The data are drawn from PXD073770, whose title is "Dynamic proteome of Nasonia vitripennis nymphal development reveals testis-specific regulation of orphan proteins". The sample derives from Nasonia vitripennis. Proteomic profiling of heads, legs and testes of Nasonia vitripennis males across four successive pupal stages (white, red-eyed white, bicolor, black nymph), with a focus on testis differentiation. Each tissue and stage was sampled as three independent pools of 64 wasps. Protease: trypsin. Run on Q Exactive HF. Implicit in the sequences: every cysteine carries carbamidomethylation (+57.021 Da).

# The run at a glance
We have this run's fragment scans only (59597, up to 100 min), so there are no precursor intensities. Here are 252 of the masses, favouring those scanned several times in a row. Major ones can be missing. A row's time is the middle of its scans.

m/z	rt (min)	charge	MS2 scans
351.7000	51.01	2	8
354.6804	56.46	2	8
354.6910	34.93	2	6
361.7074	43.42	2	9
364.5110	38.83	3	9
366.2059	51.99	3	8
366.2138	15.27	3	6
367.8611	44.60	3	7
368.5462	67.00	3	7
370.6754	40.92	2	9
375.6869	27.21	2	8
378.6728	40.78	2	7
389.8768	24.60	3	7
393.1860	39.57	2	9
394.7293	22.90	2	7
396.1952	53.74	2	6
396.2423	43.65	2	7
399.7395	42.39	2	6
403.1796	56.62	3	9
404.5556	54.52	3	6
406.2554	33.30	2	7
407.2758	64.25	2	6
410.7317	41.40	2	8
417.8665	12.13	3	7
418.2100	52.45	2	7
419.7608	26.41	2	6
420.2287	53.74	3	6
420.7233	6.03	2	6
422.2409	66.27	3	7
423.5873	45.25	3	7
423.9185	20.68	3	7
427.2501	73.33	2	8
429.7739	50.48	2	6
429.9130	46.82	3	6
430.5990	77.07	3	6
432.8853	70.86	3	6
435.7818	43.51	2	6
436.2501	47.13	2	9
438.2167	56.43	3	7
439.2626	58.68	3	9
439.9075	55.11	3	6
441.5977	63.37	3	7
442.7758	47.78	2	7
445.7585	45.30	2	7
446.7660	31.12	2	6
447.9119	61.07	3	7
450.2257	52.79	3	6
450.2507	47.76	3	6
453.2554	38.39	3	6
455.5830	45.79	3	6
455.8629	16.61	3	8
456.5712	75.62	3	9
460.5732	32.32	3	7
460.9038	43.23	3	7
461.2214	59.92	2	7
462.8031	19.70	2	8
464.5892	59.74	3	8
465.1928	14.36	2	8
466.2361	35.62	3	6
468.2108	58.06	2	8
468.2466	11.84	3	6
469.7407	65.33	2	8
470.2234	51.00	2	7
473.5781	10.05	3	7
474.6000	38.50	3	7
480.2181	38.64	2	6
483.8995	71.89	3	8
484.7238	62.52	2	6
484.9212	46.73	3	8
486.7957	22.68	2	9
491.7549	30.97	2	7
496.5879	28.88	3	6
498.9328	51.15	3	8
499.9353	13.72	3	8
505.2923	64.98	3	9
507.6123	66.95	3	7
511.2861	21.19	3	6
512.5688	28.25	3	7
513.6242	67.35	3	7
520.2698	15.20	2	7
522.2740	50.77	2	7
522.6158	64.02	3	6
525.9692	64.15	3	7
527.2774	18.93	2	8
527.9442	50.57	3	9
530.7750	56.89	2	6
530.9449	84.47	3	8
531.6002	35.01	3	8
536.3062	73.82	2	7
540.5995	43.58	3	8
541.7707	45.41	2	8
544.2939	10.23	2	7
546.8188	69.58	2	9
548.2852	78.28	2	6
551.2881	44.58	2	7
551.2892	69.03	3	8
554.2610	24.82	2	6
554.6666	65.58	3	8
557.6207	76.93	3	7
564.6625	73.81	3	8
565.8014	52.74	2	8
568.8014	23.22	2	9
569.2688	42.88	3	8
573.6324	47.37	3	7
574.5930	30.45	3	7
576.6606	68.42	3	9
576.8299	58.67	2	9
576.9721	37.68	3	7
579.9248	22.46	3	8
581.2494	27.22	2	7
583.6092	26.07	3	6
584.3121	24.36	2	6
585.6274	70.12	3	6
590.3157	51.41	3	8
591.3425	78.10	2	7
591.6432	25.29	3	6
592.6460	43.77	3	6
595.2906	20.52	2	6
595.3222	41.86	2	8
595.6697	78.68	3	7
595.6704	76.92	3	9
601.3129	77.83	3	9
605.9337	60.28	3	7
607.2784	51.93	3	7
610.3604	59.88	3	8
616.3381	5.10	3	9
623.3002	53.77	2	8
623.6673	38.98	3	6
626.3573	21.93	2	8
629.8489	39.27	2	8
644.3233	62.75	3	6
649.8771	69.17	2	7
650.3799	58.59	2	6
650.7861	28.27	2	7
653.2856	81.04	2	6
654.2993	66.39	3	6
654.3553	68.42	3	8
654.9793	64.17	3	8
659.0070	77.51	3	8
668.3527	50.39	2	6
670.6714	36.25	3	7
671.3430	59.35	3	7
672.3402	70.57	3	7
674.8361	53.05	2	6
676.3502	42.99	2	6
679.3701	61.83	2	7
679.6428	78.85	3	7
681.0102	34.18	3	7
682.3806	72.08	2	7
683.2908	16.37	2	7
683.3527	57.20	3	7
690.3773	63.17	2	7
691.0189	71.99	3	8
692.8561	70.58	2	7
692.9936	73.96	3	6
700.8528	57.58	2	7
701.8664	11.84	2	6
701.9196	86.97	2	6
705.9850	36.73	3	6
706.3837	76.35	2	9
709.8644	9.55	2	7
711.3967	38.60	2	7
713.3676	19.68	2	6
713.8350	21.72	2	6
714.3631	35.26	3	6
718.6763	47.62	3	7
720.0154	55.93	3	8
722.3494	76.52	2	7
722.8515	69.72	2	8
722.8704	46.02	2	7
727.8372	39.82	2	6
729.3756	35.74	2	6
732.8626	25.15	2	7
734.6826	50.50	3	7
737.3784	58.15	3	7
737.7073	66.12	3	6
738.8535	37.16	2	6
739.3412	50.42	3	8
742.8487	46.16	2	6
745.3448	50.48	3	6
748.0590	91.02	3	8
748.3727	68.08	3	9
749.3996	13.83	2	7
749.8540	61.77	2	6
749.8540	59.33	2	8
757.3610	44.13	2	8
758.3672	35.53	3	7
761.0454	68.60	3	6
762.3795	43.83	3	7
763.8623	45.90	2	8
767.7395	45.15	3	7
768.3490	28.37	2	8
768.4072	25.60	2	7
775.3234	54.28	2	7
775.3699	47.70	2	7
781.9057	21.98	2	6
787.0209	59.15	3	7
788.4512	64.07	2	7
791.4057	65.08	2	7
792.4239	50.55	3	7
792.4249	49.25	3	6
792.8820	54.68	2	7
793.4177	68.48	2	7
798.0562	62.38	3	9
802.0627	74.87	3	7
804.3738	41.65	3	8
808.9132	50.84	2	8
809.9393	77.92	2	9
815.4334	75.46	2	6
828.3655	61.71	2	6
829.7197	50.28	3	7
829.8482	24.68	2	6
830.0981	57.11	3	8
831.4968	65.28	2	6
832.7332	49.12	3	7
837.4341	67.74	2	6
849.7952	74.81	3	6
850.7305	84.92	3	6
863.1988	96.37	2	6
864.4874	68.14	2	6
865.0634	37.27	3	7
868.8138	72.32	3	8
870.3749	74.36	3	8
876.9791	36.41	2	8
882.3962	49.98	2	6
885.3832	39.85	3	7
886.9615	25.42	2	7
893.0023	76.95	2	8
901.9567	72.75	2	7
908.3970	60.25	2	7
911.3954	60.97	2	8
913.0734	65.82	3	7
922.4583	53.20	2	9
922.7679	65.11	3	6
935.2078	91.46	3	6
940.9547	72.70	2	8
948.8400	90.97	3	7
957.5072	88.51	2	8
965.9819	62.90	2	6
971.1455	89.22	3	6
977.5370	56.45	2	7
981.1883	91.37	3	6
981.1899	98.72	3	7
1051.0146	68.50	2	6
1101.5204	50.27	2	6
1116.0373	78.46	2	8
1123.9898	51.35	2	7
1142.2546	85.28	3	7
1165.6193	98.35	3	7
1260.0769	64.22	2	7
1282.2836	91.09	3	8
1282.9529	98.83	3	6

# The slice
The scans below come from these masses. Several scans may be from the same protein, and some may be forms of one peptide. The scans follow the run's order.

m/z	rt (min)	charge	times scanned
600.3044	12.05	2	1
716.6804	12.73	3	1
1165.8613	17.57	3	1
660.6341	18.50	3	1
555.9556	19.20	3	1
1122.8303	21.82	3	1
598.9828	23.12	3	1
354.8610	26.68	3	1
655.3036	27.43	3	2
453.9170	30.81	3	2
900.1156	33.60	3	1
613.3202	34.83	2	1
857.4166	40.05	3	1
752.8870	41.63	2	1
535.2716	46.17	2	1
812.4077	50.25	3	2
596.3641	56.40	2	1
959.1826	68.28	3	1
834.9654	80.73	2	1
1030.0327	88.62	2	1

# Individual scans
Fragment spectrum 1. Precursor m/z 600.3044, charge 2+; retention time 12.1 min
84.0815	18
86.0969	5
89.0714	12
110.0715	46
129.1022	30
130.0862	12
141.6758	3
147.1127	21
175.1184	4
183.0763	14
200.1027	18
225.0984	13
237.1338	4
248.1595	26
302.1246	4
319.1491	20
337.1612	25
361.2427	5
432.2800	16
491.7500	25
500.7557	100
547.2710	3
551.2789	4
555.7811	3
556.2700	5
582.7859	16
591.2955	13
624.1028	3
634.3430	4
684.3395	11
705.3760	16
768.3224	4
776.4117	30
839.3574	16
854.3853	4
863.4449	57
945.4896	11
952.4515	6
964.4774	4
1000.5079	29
Assignment: AQHSAASDALTK
Match confidence: high
Source protein: DRBM domain-containing protein (A0A7M7QEL7)
Labelled peaks:
| m/z | ion |
|---|---|
| 84.0815 | immonium K-NH3 |
| 86.0969 | immonium L/I |
| 110.0715 | immonium H |
| 129.1022 | y1-H2O |
| 130.0862 | y1-NH3 |
| 147.1127 | y1 |
| 183.0763 | b2-NH3 |
| 200.1027 | b2 |
| 225.0984 | int. HS |
| 248.1595 | y2 |
| 319.1491 | b3-H2O |
| 337.1612 | b3 |
| 361.2427 | y3 |
| 432.2800 | y4 |
| 491.7500 | y10-H2O++ |
| 500.7557 | y10++ |
| 555.7811 | y11-H2O++ |
| 556.2700 | y11-NH3++ |
| 591.2955 | precursor-H2O++ |
| 634.3430 | y6 |
| 705.3760 | y7 |
| 768.3224 | b8 |
| 776.4117 | y8 |
| 839.3574 | b9 |
| 863.4449 | y9 |
| 952.4515 | b10 |
| 1000.5079 | y10 |

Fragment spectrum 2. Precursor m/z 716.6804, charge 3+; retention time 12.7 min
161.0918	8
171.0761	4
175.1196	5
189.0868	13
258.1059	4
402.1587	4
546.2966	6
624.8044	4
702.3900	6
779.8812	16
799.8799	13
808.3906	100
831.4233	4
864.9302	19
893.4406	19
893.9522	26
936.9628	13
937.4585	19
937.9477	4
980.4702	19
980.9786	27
Assignment: TSSSGIGGGNGAENKEGVGEGKR
Match confidence: fairly high
Source protein: DRBM domain-containing protein (A0A7M7QEL7)
Labelled peaks:
| m/z | ion |
|---|---|
| 161.0918 | a2 |
| 171.0761 | b2-H2O |
| 175.1196 | y1 |
| 189.0868 | b2 |
| 258.1059 | b3-H2O |
| 402.1587 | b5-H2O |
| 546.2966 | y5 |
| 702.3900 | y7 |
| 779.8812 | y16++ |
| 799.8799 | y17-NH3++ |
| 808.3906 | y17++ |
| 831.4233 | y8 |
| 864.9302 | y18++ |
| 893.4406 | y19++ |
| 936.9628 | y20++ |
| 937.4585 | y20++ 13C |
| 980.4702 | y21++ |
| 980.9786 | y21++ 13C |

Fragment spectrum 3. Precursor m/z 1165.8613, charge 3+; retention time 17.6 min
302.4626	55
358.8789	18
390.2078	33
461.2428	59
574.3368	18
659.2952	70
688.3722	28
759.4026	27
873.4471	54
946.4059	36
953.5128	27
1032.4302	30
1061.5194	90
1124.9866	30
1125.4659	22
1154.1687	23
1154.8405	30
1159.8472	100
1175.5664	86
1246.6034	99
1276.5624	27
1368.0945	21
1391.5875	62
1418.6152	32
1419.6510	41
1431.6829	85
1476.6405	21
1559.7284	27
Assignment: KNATEDTGESKDDGSGSQQQGQANSTNANLANTR via the M+1 peak
Match confidence: fairly high
Source protein: DRBM domain-containing protein (A0A7M7QEL7)
Labelled peaks:
| m/z | ion |
|---|---|
| 390.2078 | y3 |
| 461.2428 | y4 |
| 574.3368 | y5 |
| 659.2952 | b6 |
| 688.3722 | y6 |
| 759.4026 | y7 |
| 873.4471 | y8 |
| 946.4059 | b9 |
| 1032.4302 | b20++ |
| 1061.5194 | y10 |
| 1124.9866 | b22++ |
| 1159.8472 | precursor-NH3+++ |
| 1175.5664 | y11 |
| 1246.6034 | y12 |
| 1276.5624 | b12 |
| 1368.0945 | y27++ |
| 1391.5875 | b13 |
| 1418.6152 | y28++ |
| 1431.6829 | y14 |
| 1559.7284 | y15 |

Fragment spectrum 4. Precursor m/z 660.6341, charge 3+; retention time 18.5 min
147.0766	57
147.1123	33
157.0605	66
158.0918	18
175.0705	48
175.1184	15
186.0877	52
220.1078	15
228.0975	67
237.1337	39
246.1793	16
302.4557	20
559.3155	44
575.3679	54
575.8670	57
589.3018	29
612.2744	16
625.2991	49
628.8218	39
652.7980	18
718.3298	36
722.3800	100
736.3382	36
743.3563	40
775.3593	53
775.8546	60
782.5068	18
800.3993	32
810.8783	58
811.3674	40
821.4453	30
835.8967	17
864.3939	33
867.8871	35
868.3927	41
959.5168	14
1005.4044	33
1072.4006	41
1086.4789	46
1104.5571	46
Assignment: SSANANDAGSM(ox)HVYGQQVK
Match confidence: high
Source protein: DRBM domain-containing protein (A0A7M7QEL7)
Labelled peaks:
| m/z | ion |
|---|---|
| 147.0766 | a2 |
| 147.1123 | y1 |
| 157.0605 | b2-H2O |
| 158.0918 | int. AN-CO |
| 175.0705 | b2 |
| 186.0877 | int. AN |
| 228.0975 | b3-H2O |
| 237.1337 | int. HV |
| 246.1793 | y2 |
| 559.3155 | y5 |
| 625.2991 | y11++ |
| 718.3298 | y13++ |
| 722.3800 | y6 |
| 743.3563 | y14-CH4SO++ |
| 775.3593 | y14++ |
| 775.8546 | y14++ 13C |
| 810.8783 | y15++ |
| 821.4453 | y7 |
| 835.8967 | y16-CH4SO++ |
| 867.8871 | y16++ |
| 868.3927 | y16++ 13C |

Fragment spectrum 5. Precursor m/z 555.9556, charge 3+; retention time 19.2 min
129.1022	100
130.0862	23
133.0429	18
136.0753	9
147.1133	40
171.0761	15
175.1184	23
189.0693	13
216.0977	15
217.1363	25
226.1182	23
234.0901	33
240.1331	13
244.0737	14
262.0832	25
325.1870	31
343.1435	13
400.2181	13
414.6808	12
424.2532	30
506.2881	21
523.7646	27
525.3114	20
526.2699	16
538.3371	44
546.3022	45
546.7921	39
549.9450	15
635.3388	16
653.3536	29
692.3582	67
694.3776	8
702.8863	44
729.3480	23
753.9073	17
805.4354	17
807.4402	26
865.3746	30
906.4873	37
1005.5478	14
Assignment: CTVGDKVTLGEGSSKK
Match confidence: high
Source protein: DRBM domain-containing protein (A0A7M7QEL7)
Labelled peaks:
| m/z | ion |
|---|---|
| 129.1022 | y1-H2O |
| 130.0862 | y1-NH3 |
| 133.0429 | a1 |
| 147.1133 | y1 |
| 234.0901 | a2 |
| 244.0737 | b2-H2O |
| 262.0832 | b2 |
| 343.1435 | b3-H2O |
| 400.2181 | int. VGDK |
| 506.2881 | y5 |
| 549.9450 | precursor-H2O+++ |
| 635.3388 | y6 |
| 653.3536 | y13++ |
| 692.3582 | y7 |
| 694.3776 | y14-NH3++ |
| 702.8863 | y14++ |
| 805.4354 | y8 |
| 906.4873 | y9 |
| 1005.5478 | y10 |

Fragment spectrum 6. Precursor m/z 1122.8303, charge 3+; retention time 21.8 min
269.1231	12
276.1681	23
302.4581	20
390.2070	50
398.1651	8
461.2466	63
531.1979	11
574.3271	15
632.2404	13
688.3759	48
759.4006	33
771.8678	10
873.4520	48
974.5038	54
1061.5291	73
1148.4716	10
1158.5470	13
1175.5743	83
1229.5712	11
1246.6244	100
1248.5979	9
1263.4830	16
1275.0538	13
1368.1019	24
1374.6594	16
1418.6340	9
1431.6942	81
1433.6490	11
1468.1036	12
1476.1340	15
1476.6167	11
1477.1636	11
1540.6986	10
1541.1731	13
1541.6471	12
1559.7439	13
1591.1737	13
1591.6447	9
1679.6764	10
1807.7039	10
Assignment: NATEDTGESKDDGSGSQQQGQANSTNANLANTR
Match confidence: high
Source protein: DRBM domain-containing protein (A0A7M7QEL7)
Labelled peaks:
| m/z | ion |
|---|---|
| 269.1231 | b3-H2O |
| 276.1681 | y2 |
| 390.2070 | y3 |
| 398.1651 | b4-H2O |
| 461.2466 | y4 |
| 531.1979 | b5 |
| 574.3271 | y5 |
| 632.2404 | b6 |
| 688.3759 | y6 |
| 759.4006 | y7 |
| 771.8678 | y15-NH3++ |
| 873.4520 | y8 |
| 974.5038 | y9 |
| 1061.5291 | y10 |
| 1148.4716 | b11 |
| 1158.5470 | y11-NH3 |
| 1175.5743 | y11 |
| 1229.5712 | y12-NH3 |
| 1246.6244 | y12 |
| 1263.4830 | b12 |
| 1368.1019 | y27++ |
| 1374.6594 | y13 |
| 1418.6340 | y28++ |
| 1431.6942 | y14 |
| 1476.1340 | y29++ |
| 1540.6986 | y30++ |
| 1559.7439 | y15 |
| 1591.1737 | y31++ |
| 1679.6764 | b17 |
| 1807.7039 | b18 |

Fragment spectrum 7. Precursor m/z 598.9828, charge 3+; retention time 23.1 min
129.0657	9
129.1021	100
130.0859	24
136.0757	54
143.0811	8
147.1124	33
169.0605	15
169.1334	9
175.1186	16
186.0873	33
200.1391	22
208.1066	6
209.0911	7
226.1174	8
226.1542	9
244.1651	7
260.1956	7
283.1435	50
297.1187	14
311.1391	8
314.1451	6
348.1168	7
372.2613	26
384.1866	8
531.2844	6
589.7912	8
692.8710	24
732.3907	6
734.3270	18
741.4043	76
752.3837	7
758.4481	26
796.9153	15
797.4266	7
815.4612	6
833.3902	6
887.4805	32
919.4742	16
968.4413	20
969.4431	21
Assignment: GQQPPQSTGVSPKDQLK
Match confidence: fairly high
Source protein: DRBM domain-containing protein (A0A7M7QEL7)
Labelled peaks:
| m/z | ion |
|---|---|
| 129.1021 | y1-H2O |
| 130.0859 | y1-NH3 |
| 147.1124 | y1 |
| 169.0605 | b2-NH3 |
| 186.0873 | b2 |
| 260.1956 | y2 |
| 297.1187 | b3-NH3 |
| 314.1451 | b3 |
| 692.8710 | y13++ |
| 732.3907 | y14-H2O++ |
| 741.4043 | y14++ |
| 796.9153 | y15-NH3++ |
| 815.4612 | y7 |

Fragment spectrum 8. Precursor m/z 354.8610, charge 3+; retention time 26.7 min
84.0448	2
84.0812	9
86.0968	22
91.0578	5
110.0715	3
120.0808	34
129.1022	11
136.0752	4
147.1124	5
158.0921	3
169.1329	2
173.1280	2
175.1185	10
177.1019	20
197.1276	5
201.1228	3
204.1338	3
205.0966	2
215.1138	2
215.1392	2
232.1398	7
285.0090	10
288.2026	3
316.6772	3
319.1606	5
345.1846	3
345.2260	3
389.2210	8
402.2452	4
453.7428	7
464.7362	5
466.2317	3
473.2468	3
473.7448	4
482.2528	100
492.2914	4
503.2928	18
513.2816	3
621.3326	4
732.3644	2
Assignment: VGEREFIGR
Match confidence: high
Source protein: DRBM domain-containing protein (A0A7M7QEL7)
Labelled peaks:
| m/z | ion |
|---|---|
| 84.0448 | immonium E-H2O |
| 86.0968 | immonium L/I |
| 120.0808 | immonium F |
| 129.1022 | a2 |
| 158.0921 | y1-NH3 |
| 175.1185 | y1 |
| 215.1138 | y2-NH3 |
| 232.1398 | y2 |
| 345.2260 | y3 |
| 389.2210 | y6++ |
| 453.7428 | y7++ |
| 473.2468 | y8-H2O++ |
| 473.7448 | y8-NH3++ |
| 482.2528 | y8++ |
| 492.2914 | y4 |
| 621.3326 | y5 |

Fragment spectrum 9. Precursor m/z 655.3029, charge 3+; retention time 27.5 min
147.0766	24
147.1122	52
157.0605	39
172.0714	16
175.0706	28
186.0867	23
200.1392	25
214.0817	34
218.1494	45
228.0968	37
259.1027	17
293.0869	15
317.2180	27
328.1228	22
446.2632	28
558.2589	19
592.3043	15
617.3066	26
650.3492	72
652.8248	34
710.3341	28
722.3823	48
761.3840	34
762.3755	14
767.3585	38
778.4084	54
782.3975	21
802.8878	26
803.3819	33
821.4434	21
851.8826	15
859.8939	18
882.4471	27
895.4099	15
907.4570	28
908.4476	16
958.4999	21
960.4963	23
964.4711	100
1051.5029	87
Against scan 4, the neutral mass is about 15.99 Da lighter. The peaks in common include scan 4's b2, y1, y6 and y7. Moved by the same mass, divided by the ion's charge: scan 4's y11++ to 617.3066, y13++ to 710.3341, y14++ to 767.3585, y15++ to 802.8878, y16++ to 859.8939.
Assignment: SSANANDAGSMHVYGQQVK
Match confidence: high
Source protein: DRBM domain-containing protein (A0A7M7QEL7)
Labelled peaks:
| m/z | ion |
|---|---|
| 147.0766 | a2 |
| 147.1122 | y1 |
| 157.0605 | b2-H2O |
| 175.0706 | b2 |
| 228.0968 | b3-H2O |
| 617.3066 | y11++ |
| 652.8248 | y12++ |
| 710.3341 | y13++ |
| 722.3823 | y6 |
| 767.3585 | y14++ |
| 802.8878 | y15++ |
| 821.4434 | y7 |
| 859.8939 | y16++ |
| 895.4099 | y17++ |
| 958.4999 | y8 |

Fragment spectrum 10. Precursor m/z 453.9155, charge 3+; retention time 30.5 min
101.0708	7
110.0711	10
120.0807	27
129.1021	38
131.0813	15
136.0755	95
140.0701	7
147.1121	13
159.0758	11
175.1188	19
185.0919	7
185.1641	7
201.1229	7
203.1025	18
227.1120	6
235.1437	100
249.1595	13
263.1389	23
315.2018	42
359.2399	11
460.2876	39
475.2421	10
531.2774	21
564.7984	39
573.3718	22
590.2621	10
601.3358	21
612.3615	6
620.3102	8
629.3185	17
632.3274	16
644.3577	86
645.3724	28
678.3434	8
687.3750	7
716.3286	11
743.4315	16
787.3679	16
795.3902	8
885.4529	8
Assignment: SASRDQAALTALR
Match confidence: high
Source protein: DRBM domain-containing protein (A0A7M7QEL7)
Labelled peaks:
| m/z | ion |
|---|---|
| 101.0708 | immonium Q |
| 131.0813 | a2 |
| 159.0758 | b2 |
| 175.1188 | y1 |
| 359.2399 | y3 |
| 460.2876 | y4 |
| 573.3718 | y5 |
| 601.3358 | y11++ |
| 716.3286 | b7 |
| 787.3679 | b8 |

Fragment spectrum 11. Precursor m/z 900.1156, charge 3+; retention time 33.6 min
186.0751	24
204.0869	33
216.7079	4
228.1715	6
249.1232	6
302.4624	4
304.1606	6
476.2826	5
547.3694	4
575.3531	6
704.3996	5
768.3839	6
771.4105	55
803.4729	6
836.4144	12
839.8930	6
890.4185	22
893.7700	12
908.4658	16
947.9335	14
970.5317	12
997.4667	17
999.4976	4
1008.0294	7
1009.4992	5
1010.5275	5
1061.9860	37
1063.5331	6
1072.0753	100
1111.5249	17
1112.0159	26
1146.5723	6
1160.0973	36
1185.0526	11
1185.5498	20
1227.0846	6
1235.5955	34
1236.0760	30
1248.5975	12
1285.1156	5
Assignment: KVTFVEVDTSNETTHTHPQGGSIGR via the M+1 peak
Match confidence: high
Source protein: DRBM domain-containing protein (A0A7M7QEL7)
Labelled peaks:
| m/z | ion |
|---|---|
| 228.1715 | b2 |
| 249.1232 | int. TF |
| 476.2826 | b4 |
| 575.3531 | b5 |
| 704.3996 | b6 |
| 771.4105 | y8 |
| 803.4729 | b7 |
| 839.8930 | y16++ |
| 890.4185 | y17++ |
| 893.7700 | precursor-H2O+++ |
| 908.4658 | y9 |
| 947.9335 | y18++ |
| 997.4667 | y19++ |
| 1009.4992 | y10 |
| 1061.9860 | y20++ |
| 1111.5249 | y21++ |
| 1146.5723 | y11 |
| 1185.0526 | y22++ |
| 1185.5498 | y22++ 13C |
| 1227.0846 | y23-NH3++ |
| 1235.5955 | y23++ |
| 1285.1156 | y24++ |

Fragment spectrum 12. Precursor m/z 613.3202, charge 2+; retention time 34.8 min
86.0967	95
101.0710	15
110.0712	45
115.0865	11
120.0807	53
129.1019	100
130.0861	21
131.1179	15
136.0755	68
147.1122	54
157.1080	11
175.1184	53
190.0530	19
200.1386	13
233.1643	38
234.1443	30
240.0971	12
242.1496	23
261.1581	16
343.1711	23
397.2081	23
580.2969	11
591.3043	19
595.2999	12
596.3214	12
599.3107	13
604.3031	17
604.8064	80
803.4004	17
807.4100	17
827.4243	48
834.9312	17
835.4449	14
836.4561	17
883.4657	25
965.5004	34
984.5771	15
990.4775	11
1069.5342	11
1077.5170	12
Assignment: RGEPTVYTFR
Match confidence: fairly high
Source protein: DRBM domain-containing protein (A0A7M7QEL7)
Labelled peaks:
| m/z | ion |
|---|---|
| 120.0807 | immonium F |
| 136.0755 | immonium Y |
| 157.1080 | y1-H2O |
| 175.1184 | y1 |
| 343.1711 | b3 |
| 604.8064 | precursor-NH3++ |
| 803.4004 | b7 |
| 883.4657 | y7 |
| 1069.5342 | y9 |

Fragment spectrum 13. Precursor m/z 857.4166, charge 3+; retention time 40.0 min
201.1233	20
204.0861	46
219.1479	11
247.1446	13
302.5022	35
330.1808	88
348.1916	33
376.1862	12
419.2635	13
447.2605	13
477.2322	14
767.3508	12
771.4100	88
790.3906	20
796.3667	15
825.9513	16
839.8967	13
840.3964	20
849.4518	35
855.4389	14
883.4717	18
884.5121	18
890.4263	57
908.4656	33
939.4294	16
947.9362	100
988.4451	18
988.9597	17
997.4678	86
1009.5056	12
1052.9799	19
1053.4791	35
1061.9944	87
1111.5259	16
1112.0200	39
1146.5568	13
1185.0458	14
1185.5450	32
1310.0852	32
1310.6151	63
Assignment: VTFVEVDTSNETTHTHPQGGSIGR via the M+1 peak
Match confidence: high
Source protein: DRBM domain-containing protein (A0A7M7QEL7)
Labelled peaks:
| m/z | ion |
|---|---|
| 201.1233 | b2 |
| 219.1479 | int. FV-CO |
| 247.1446 | int. FV |
| 330.1808 | b3-H2O |
| 348.1916 | b3 |
| 376.1862 | int. FVE |
| 419.2635 | a4 |
| 447.2605 | b4 |
| 477.2322 | int. TFVE |
| 771.4100 | y8 |
| 790.3906 | b7 |
| 839.8967 | y16++ |
| 840.3964 | y16++ 13C |
| 890.4263 | y17++ |
| 908.4656 | y9 |
| 939.4294 | b17-H2O++ |
| 947.9362 | y18++ |
| 988.9597 | y19-NH3++ |
| 997.4678 | y19++ |
| 1009.5056 | y10 |
| 1052.9799 | y20-H2O++ |
| 1053.4791 | y20-NH3++ |
| 1061.9944 | y20++ |
| 1111.5259 | y21++ |
| 1112.0200 | y21++ 13C |
| 1146.5568 | y11 |
| 1185.0458 | y22++ |
| 1185.5450 | y22++ 13C |

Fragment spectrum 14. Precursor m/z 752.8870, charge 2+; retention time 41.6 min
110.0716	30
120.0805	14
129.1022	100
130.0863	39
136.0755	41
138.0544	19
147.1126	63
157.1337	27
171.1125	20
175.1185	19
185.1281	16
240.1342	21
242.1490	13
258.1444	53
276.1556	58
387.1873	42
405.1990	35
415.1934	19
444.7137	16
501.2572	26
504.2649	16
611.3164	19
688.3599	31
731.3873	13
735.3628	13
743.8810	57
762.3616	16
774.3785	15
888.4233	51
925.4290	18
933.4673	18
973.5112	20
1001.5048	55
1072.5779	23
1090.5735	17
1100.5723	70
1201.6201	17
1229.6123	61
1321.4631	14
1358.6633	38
Assignment: EREPVYNLVEEK
Match confidence: high
Source protein: DRBM domain-containing protein (A0A7M7QEL7)
Labelled peaks:
| m/z | ion |
|---|---|
| 129.1022 | y1-H2O |
| 130.0863 | y1-NH3 |
| 136.0755 | immonium Y |
| 147.1126 | y1 |
| 258.1444 | y2-H2O |
| 276.1556 | y2 |
| 387.1873 | y3-H2O |
| 405.1990 | y3 |
| 415.1934 | b3 |
| 444.7137 | b7++ |
| 501.2572 | b8++ |
| 504.2649 | y4 |
| 611.3164 | b5 |
| 688.3599 | y11++ |
| 731.3873 | y6 |
| 743.8810 | precursor-H2O++ |
| 774.3785 | b6 |
| 888.4233 | b7 |
| 973.5112 | a8 |
| 1001.5048 | b8 |
| 1072.5779 | y9-H2O |
| 1090.5735 | y9 |
| 1100.5723 | b9 |
| 1201.6201 | y10-H2O |
| 1229.6123 | b10 |
| 1358.6633 | b11 |

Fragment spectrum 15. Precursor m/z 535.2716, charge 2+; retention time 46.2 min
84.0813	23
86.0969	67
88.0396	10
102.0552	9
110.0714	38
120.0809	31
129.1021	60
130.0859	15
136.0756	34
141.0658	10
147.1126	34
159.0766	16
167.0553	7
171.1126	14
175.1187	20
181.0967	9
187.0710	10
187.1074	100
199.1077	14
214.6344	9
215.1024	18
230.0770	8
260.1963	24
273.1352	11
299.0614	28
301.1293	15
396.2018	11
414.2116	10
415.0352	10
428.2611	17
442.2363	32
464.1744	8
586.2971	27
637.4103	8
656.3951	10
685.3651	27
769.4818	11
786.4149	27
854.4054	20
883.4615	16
Against scan 12, the neutral mass is about 156.10 Da lighter. Shared peaks include scan 12's y1 and y7. Shifted by that mass: that scan's b3 to 187.0710 (b2 here).
Assignment: GEPTVYTFR
Match confidence: high
Source protein: DRBM domain-containing protein (A0A7M7QEL7)
Labelled peaks:
| m/z | ion |
|---|---|
| 102.0552 | immonium E |
| 120.0809 | immonium F |
| 136.0756 | immonium Y |
| 159.0766 | a2 |
| 175.1187 | y1 |
| 187.0710 | b2 |
| 442.2363 | y7++ |
| 586.2971 | y4 |
| 685.3651 | y5 |
| 786.4149 | y6 |
| 883.4615 | y7 |

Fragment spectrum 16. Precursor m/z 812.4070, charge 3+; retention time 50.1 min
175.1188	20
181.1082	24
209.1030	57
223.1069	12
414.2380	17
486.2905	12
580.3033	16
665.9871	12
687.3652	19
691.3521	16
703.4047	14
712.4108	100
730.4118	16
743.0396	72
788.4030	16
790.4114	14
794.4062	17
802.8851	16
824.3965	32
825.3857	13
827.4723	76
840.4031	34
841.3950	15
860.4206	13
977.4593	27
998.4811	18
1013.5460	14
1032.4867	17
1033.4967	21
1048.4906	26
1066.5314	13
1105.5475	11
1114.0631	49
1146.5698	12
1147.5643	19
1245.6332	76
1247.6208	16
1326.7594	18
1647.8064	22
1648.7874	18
Assignment: HAPPAAATAPQQFVAHGYSNFPR
Match confidence: fairly high
Source protein: DRBM domain-containing protein (A0A7M7QEL7)
Labelled peaks:
| m/z | ion |
|---|---|
| 175.1188 | y1 |
| 181.1082 | a2 |
| 209.1030 | b2 |
| 743.0396 | y21+++ |
| 788.4030 | b9 |
| 824.3965 | y14++ |
| 840.4031 | y7 |
| 977.4593 | y8 |
| 1048.4906 | y9 |
| 1105.5475 | y21-NH3++ |
| 1114.0631 | y21++ |
| 1147.5643 | y10 |
| 1647.8064 | y14 |

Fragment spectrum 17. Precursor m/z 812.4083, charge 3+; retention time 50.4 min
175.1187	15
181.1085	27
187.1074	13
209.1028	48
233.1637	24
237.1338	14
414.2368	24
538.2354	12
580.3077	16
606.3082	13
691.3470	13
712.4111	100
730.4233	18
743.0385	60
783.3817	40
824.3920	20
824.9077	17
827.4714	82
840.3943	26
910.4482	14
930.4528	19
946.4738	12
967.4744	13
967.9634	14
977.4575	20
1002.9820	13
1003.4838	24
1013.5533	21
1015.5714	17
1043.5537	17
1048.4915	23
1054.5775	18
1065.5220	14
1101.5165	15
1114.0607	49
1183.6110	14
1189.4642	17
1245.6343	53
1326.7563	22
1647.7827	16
The same precursor as scan 16 and at about the same time. The peaks in common include that scan's y1, y7, y8, y9, y14, y14++, y21++ and y21+++.
Assignment: HAPPAAATAPQQFVAHGYSNFPR
Match confidence: fairly high
Source protein: DRBM domain-containing protein (A0A7M7QEL7)
Labelled peaks:
| m/z | ion |
|---|---|
| 175.1187 | y1 |
| 181.1085 | a2 |
| 209.1028 | b2 |
| 743.0385 | y21+++ |
| 783.3817 | y6 |
| 824.3920 | y14++ |
| 840.3943 | y7 |
| 910.4482 | y16++ |
| 977.4575 | y8 |
| 1048.4915 | y9 |
| 1065.5220 | y20++ |
| 1114.0607 | y21++ |
| 1647.7827 | y14 |

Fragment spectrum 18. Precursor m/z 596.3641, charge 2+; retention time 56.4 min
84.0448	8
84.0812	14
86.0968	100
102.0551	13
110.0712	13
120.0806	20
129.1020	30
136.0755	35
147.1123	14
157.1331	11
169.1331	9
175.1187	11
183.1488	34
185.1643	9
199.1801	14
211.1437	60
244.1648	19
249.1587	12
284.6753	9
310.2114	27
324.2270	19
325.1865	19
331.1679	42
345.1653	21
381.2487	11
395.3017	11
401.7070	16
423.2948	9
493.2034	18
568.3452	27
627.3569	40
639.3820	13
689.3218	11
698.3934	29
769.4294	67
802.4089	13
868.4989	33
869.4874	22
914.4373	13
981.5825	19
Assignment: LPLVAAPIQNR
Match confidence: high
Source protein: DRBM domain-containing protein (A0A7M7QEL7)
Labelled peaks:
| m/z | ion |
|---|---|
| 84.0448 | immonium Q-NH3 |
| 86.0968 | immonium L/I |
| 175.1187 | y1 |
| 183.1488 | a2 |
| 211.1437 | b2 |
| 310.2114 | int. PLV |
| 324.2270 | b3 |
| 381.2487 | int. PLVA |
| 395.3017 | a4 |
| 423.2948 | b4 |
| 627.3569 | y5 |
| 698.3934 | y6 |
| 769.4294 | y7 |
| 868.4989 | y8 |
| 981.5825 | y9 |

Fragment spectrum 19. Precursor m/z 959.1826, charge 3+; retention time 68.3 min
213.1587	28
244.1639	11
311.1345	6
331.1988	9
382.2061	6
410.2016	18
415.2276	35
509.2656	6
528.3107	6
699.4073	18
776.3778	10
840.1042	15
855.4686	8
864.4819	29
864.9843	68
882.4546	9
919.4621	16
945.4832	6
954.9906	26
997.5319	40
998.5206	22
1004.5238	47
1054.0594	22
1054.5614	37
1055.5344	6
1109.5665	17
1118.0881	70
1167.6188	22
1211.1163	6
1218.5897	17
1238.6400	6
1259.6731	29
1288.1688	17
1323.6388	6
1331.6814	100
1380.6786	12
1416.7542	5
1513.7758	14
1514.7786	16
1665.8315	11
Assignment: VISGPSVQVVAEELRGQQPPQSTGVSPK via the M+1 peak
Match confidence: fairly high
Source protein: DRBM domain-containing protein (A0A7M7QEL7)
Labelled peaks:
| m/z | ion |
|---|---|
| 213.1587 | b2 |
| 244.1639 | y2 |
| 331.1988 | y3 |
| 410.2016 | int. PPQS |
| 882.4546 | y9-H2O |
| 919.4621 | y17++ |
| 954.9906 | y18++ |
| 997.5319 | y10 |
| 1004.5238 | y19++ |
| 1054.0594 | y20++ |
| 1054.5614 | y20++ 13C |
| 1109.5665 | y21-NH3++ |
| 1118.0881 | y21++ |
| 1167.6188 | y22++ |
| 1211.1163 | y23++ |
| 1259.6731 | y24++ |
| 1288.1688 | y25++ |
| 1331.6814 | y26++ |

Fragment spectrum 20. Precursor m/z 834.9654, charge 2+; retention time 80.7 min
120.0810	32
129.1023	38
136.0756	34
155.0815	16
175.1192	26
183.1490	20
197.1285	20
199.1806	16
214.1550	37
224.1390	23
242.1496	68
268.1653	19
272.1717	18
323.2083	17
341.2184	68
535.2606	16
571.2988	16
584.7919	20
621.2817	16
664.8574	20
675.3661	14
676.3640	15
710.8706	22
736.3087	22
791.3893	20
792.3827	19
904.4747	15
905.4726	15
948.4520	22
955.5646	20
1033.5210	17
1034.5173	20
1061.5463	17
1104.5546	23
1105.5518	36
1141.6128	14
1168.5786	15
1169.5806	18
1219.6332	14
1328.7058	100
Assignment: QLVPGLLLVDNGTDSK
Match confidence: fairly high
Source protein: DRBM domain-containing protein (A0A7M7QEL7)
Labelled peaks:
| m/z | ion |
|---|---|
| 129.1023 | y1-H2O |
| 155.0815 | int. PG |
| 197.1285 | int. VP |
| 214.1550 | a2 |
| 224.1390 | b2-H2O |
| 242.1496 | b2 |
| 268.1653 | int. PGL |
| 323.2083 | b3-H2O |
| 341.2184 | b3 |
| 621.2817 | y6 |
| 664.8574 | y13++ |
| 736.3087 | y7 |
| 1061.5463 | y10 |
| 1328.7058 | y13 |

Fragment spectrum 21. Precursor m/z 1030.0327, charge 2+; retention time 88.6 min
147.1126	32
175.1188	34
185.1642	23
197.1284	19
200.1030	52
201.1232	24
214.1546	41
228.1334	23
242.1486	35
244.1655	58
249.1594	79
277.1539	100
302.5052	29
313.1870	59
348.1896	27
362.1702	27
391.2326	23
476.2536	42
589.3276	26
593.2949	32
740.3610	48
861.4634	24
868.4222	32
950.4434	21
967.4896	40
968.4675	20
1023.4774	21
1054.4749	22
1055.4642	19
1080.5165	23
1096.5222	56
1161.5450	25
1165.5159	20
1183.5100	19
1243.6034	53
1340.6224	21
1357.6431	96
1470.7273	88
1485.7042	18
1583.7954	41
Assignment: YLAQLLNFEVQFSDFPK
Match confidence: high
Source protein: DRBM domain-containing protein (A0A7M7QEL7)
Labelled peaks:
| m/z | ion |
|---|---|
| 147.1126 | y1 |
| 200.1030 | int. AQ |
| 214.1546 | int. QL-CO |
| 228.1334 | int. LN |
| 242.1486 | int. QL |
| 244.1655 | y2 |
| 249.1594 | a2 |
| 277.1539 | b2 |
| 313.1870 | int. LAQ |
| 348.1896 | b3 |
| 391.2326 | y3 |
| 476.2536 | b4 |
| 589.3276 | b5 |
| 593.2949 | y5 |
| 740.3610 | y6 |
| 868.4222 | y7 |
| 950.4434 | y8-NH3 |
| 967.4896 | y8 |
| 1096.5222 | y9 |
| 1243.6034 | y10 |
| 1340.6224 | y11-NH3 |
| 1357.6431 | y11 |
| 1470.7273 | y12 |
| 1583.7954 | y13 |

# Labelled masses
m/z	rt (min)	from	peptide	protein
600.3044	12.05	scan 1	AQHSAASDALTK	DRBM domain-containing protein (A0A7M7QEL7)
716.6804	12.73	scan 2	TSSSGIGGGNGAENKEGVGEGKR	DRBM domain-containing protein (A0A7M7QEL7)
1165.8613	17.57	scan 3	KNATEDTGESKDDGSGSQQQGQANSTNANLANTR via the M+1 peak	DRBM domain-containing protein (A0A7M7QEL7)
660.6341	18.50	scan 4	SSANANDAGSM(ox)HVYGQQVK	DRBM domain-containing protein (A0A7M7QEL7)
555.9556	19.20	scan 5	CTVGDKVTLGEGSSKK	DRBM domain-containing protein (A0A7M7QEL7)
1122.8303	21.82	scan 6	NATEDTGESKDDGSGSQQQGQANSTNANLANTR	DRBM domain-containing protein (A0A7M7QEL7)
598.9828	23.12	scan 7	GQQPPQSTGVSPKDQLK	DRBM domain-containing protein (A0A7M7QEL7)
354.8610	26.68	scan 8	VGEREFIGR	DRBM domain-containing protein (A0A7M7QEL7)
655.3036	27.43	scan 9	SSANANDAGSMHVYGQQVK	DRBM domain-containing protein (A0A7M7QEL7)
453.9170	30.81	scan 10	SASRDQAALTALR	DRBM domain-containing protein (A0A7M7QEL7)
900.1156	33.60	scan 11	KVTFVEVDTSNETTHTHPQGGSIGR via the M+1 peak	DRBM domain-containing protein (A0A7M7QEL7)
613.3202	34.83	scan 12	RGEPTVYTFR	DRBM domain-containing protein (A0A7M7QEL7)
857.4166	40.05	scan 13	VTFVEVDTSNETTHTHPQGGSIGR via the M+1 peak	DRBM domain-containing protein (A0A7M7QEL7)
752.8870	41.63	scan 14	EREPVYNLVEEK	DRBM domain-containing protein (A0A7M7QEL7)
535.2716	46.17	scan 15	GEPTVYTFR	DRBM domain-containing protein (A0A7M7QEL7)
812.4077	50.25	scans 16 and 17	HAPPAAATAPQQFVAHGYSNFPR	DRBM domain-containing protein (A0A7M7QEL7)
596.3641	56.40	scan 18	LPLVAAPIQNR	DRBM domain-containing protein (A0A7M7QEL7)
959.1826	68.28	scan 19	VISGPSVQVVAEELRGQQPPQSTGVSPK via the M+1 peak	DRBM domain-containing protein (A0A7M7QEL7)
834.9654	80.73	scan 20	QLVPGLLLVDNGTDSK	DRBM domain-containing protein (A0A7M7QEL7)
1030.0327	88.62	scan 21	YLAQLLNFEVQFSDFPK	DRBM domain-containing protein (A0A7M7QEL7)

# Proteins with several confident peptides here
- Scans 1, 2, 3, 4, 5, 6, 7, 8, 9, 10, 11, 12, 13, 14, 15, 16, 17, 18, 19, 20 and 21: 19 peptides of DRBM domain-containing protein (A0A7M7QEL7). These scans cover residues 151-184, 240-251, 292-324, 351-359, 451-466, 483-493, 543-554, 611-723, 751-763 and 783-801 of its 812 residues.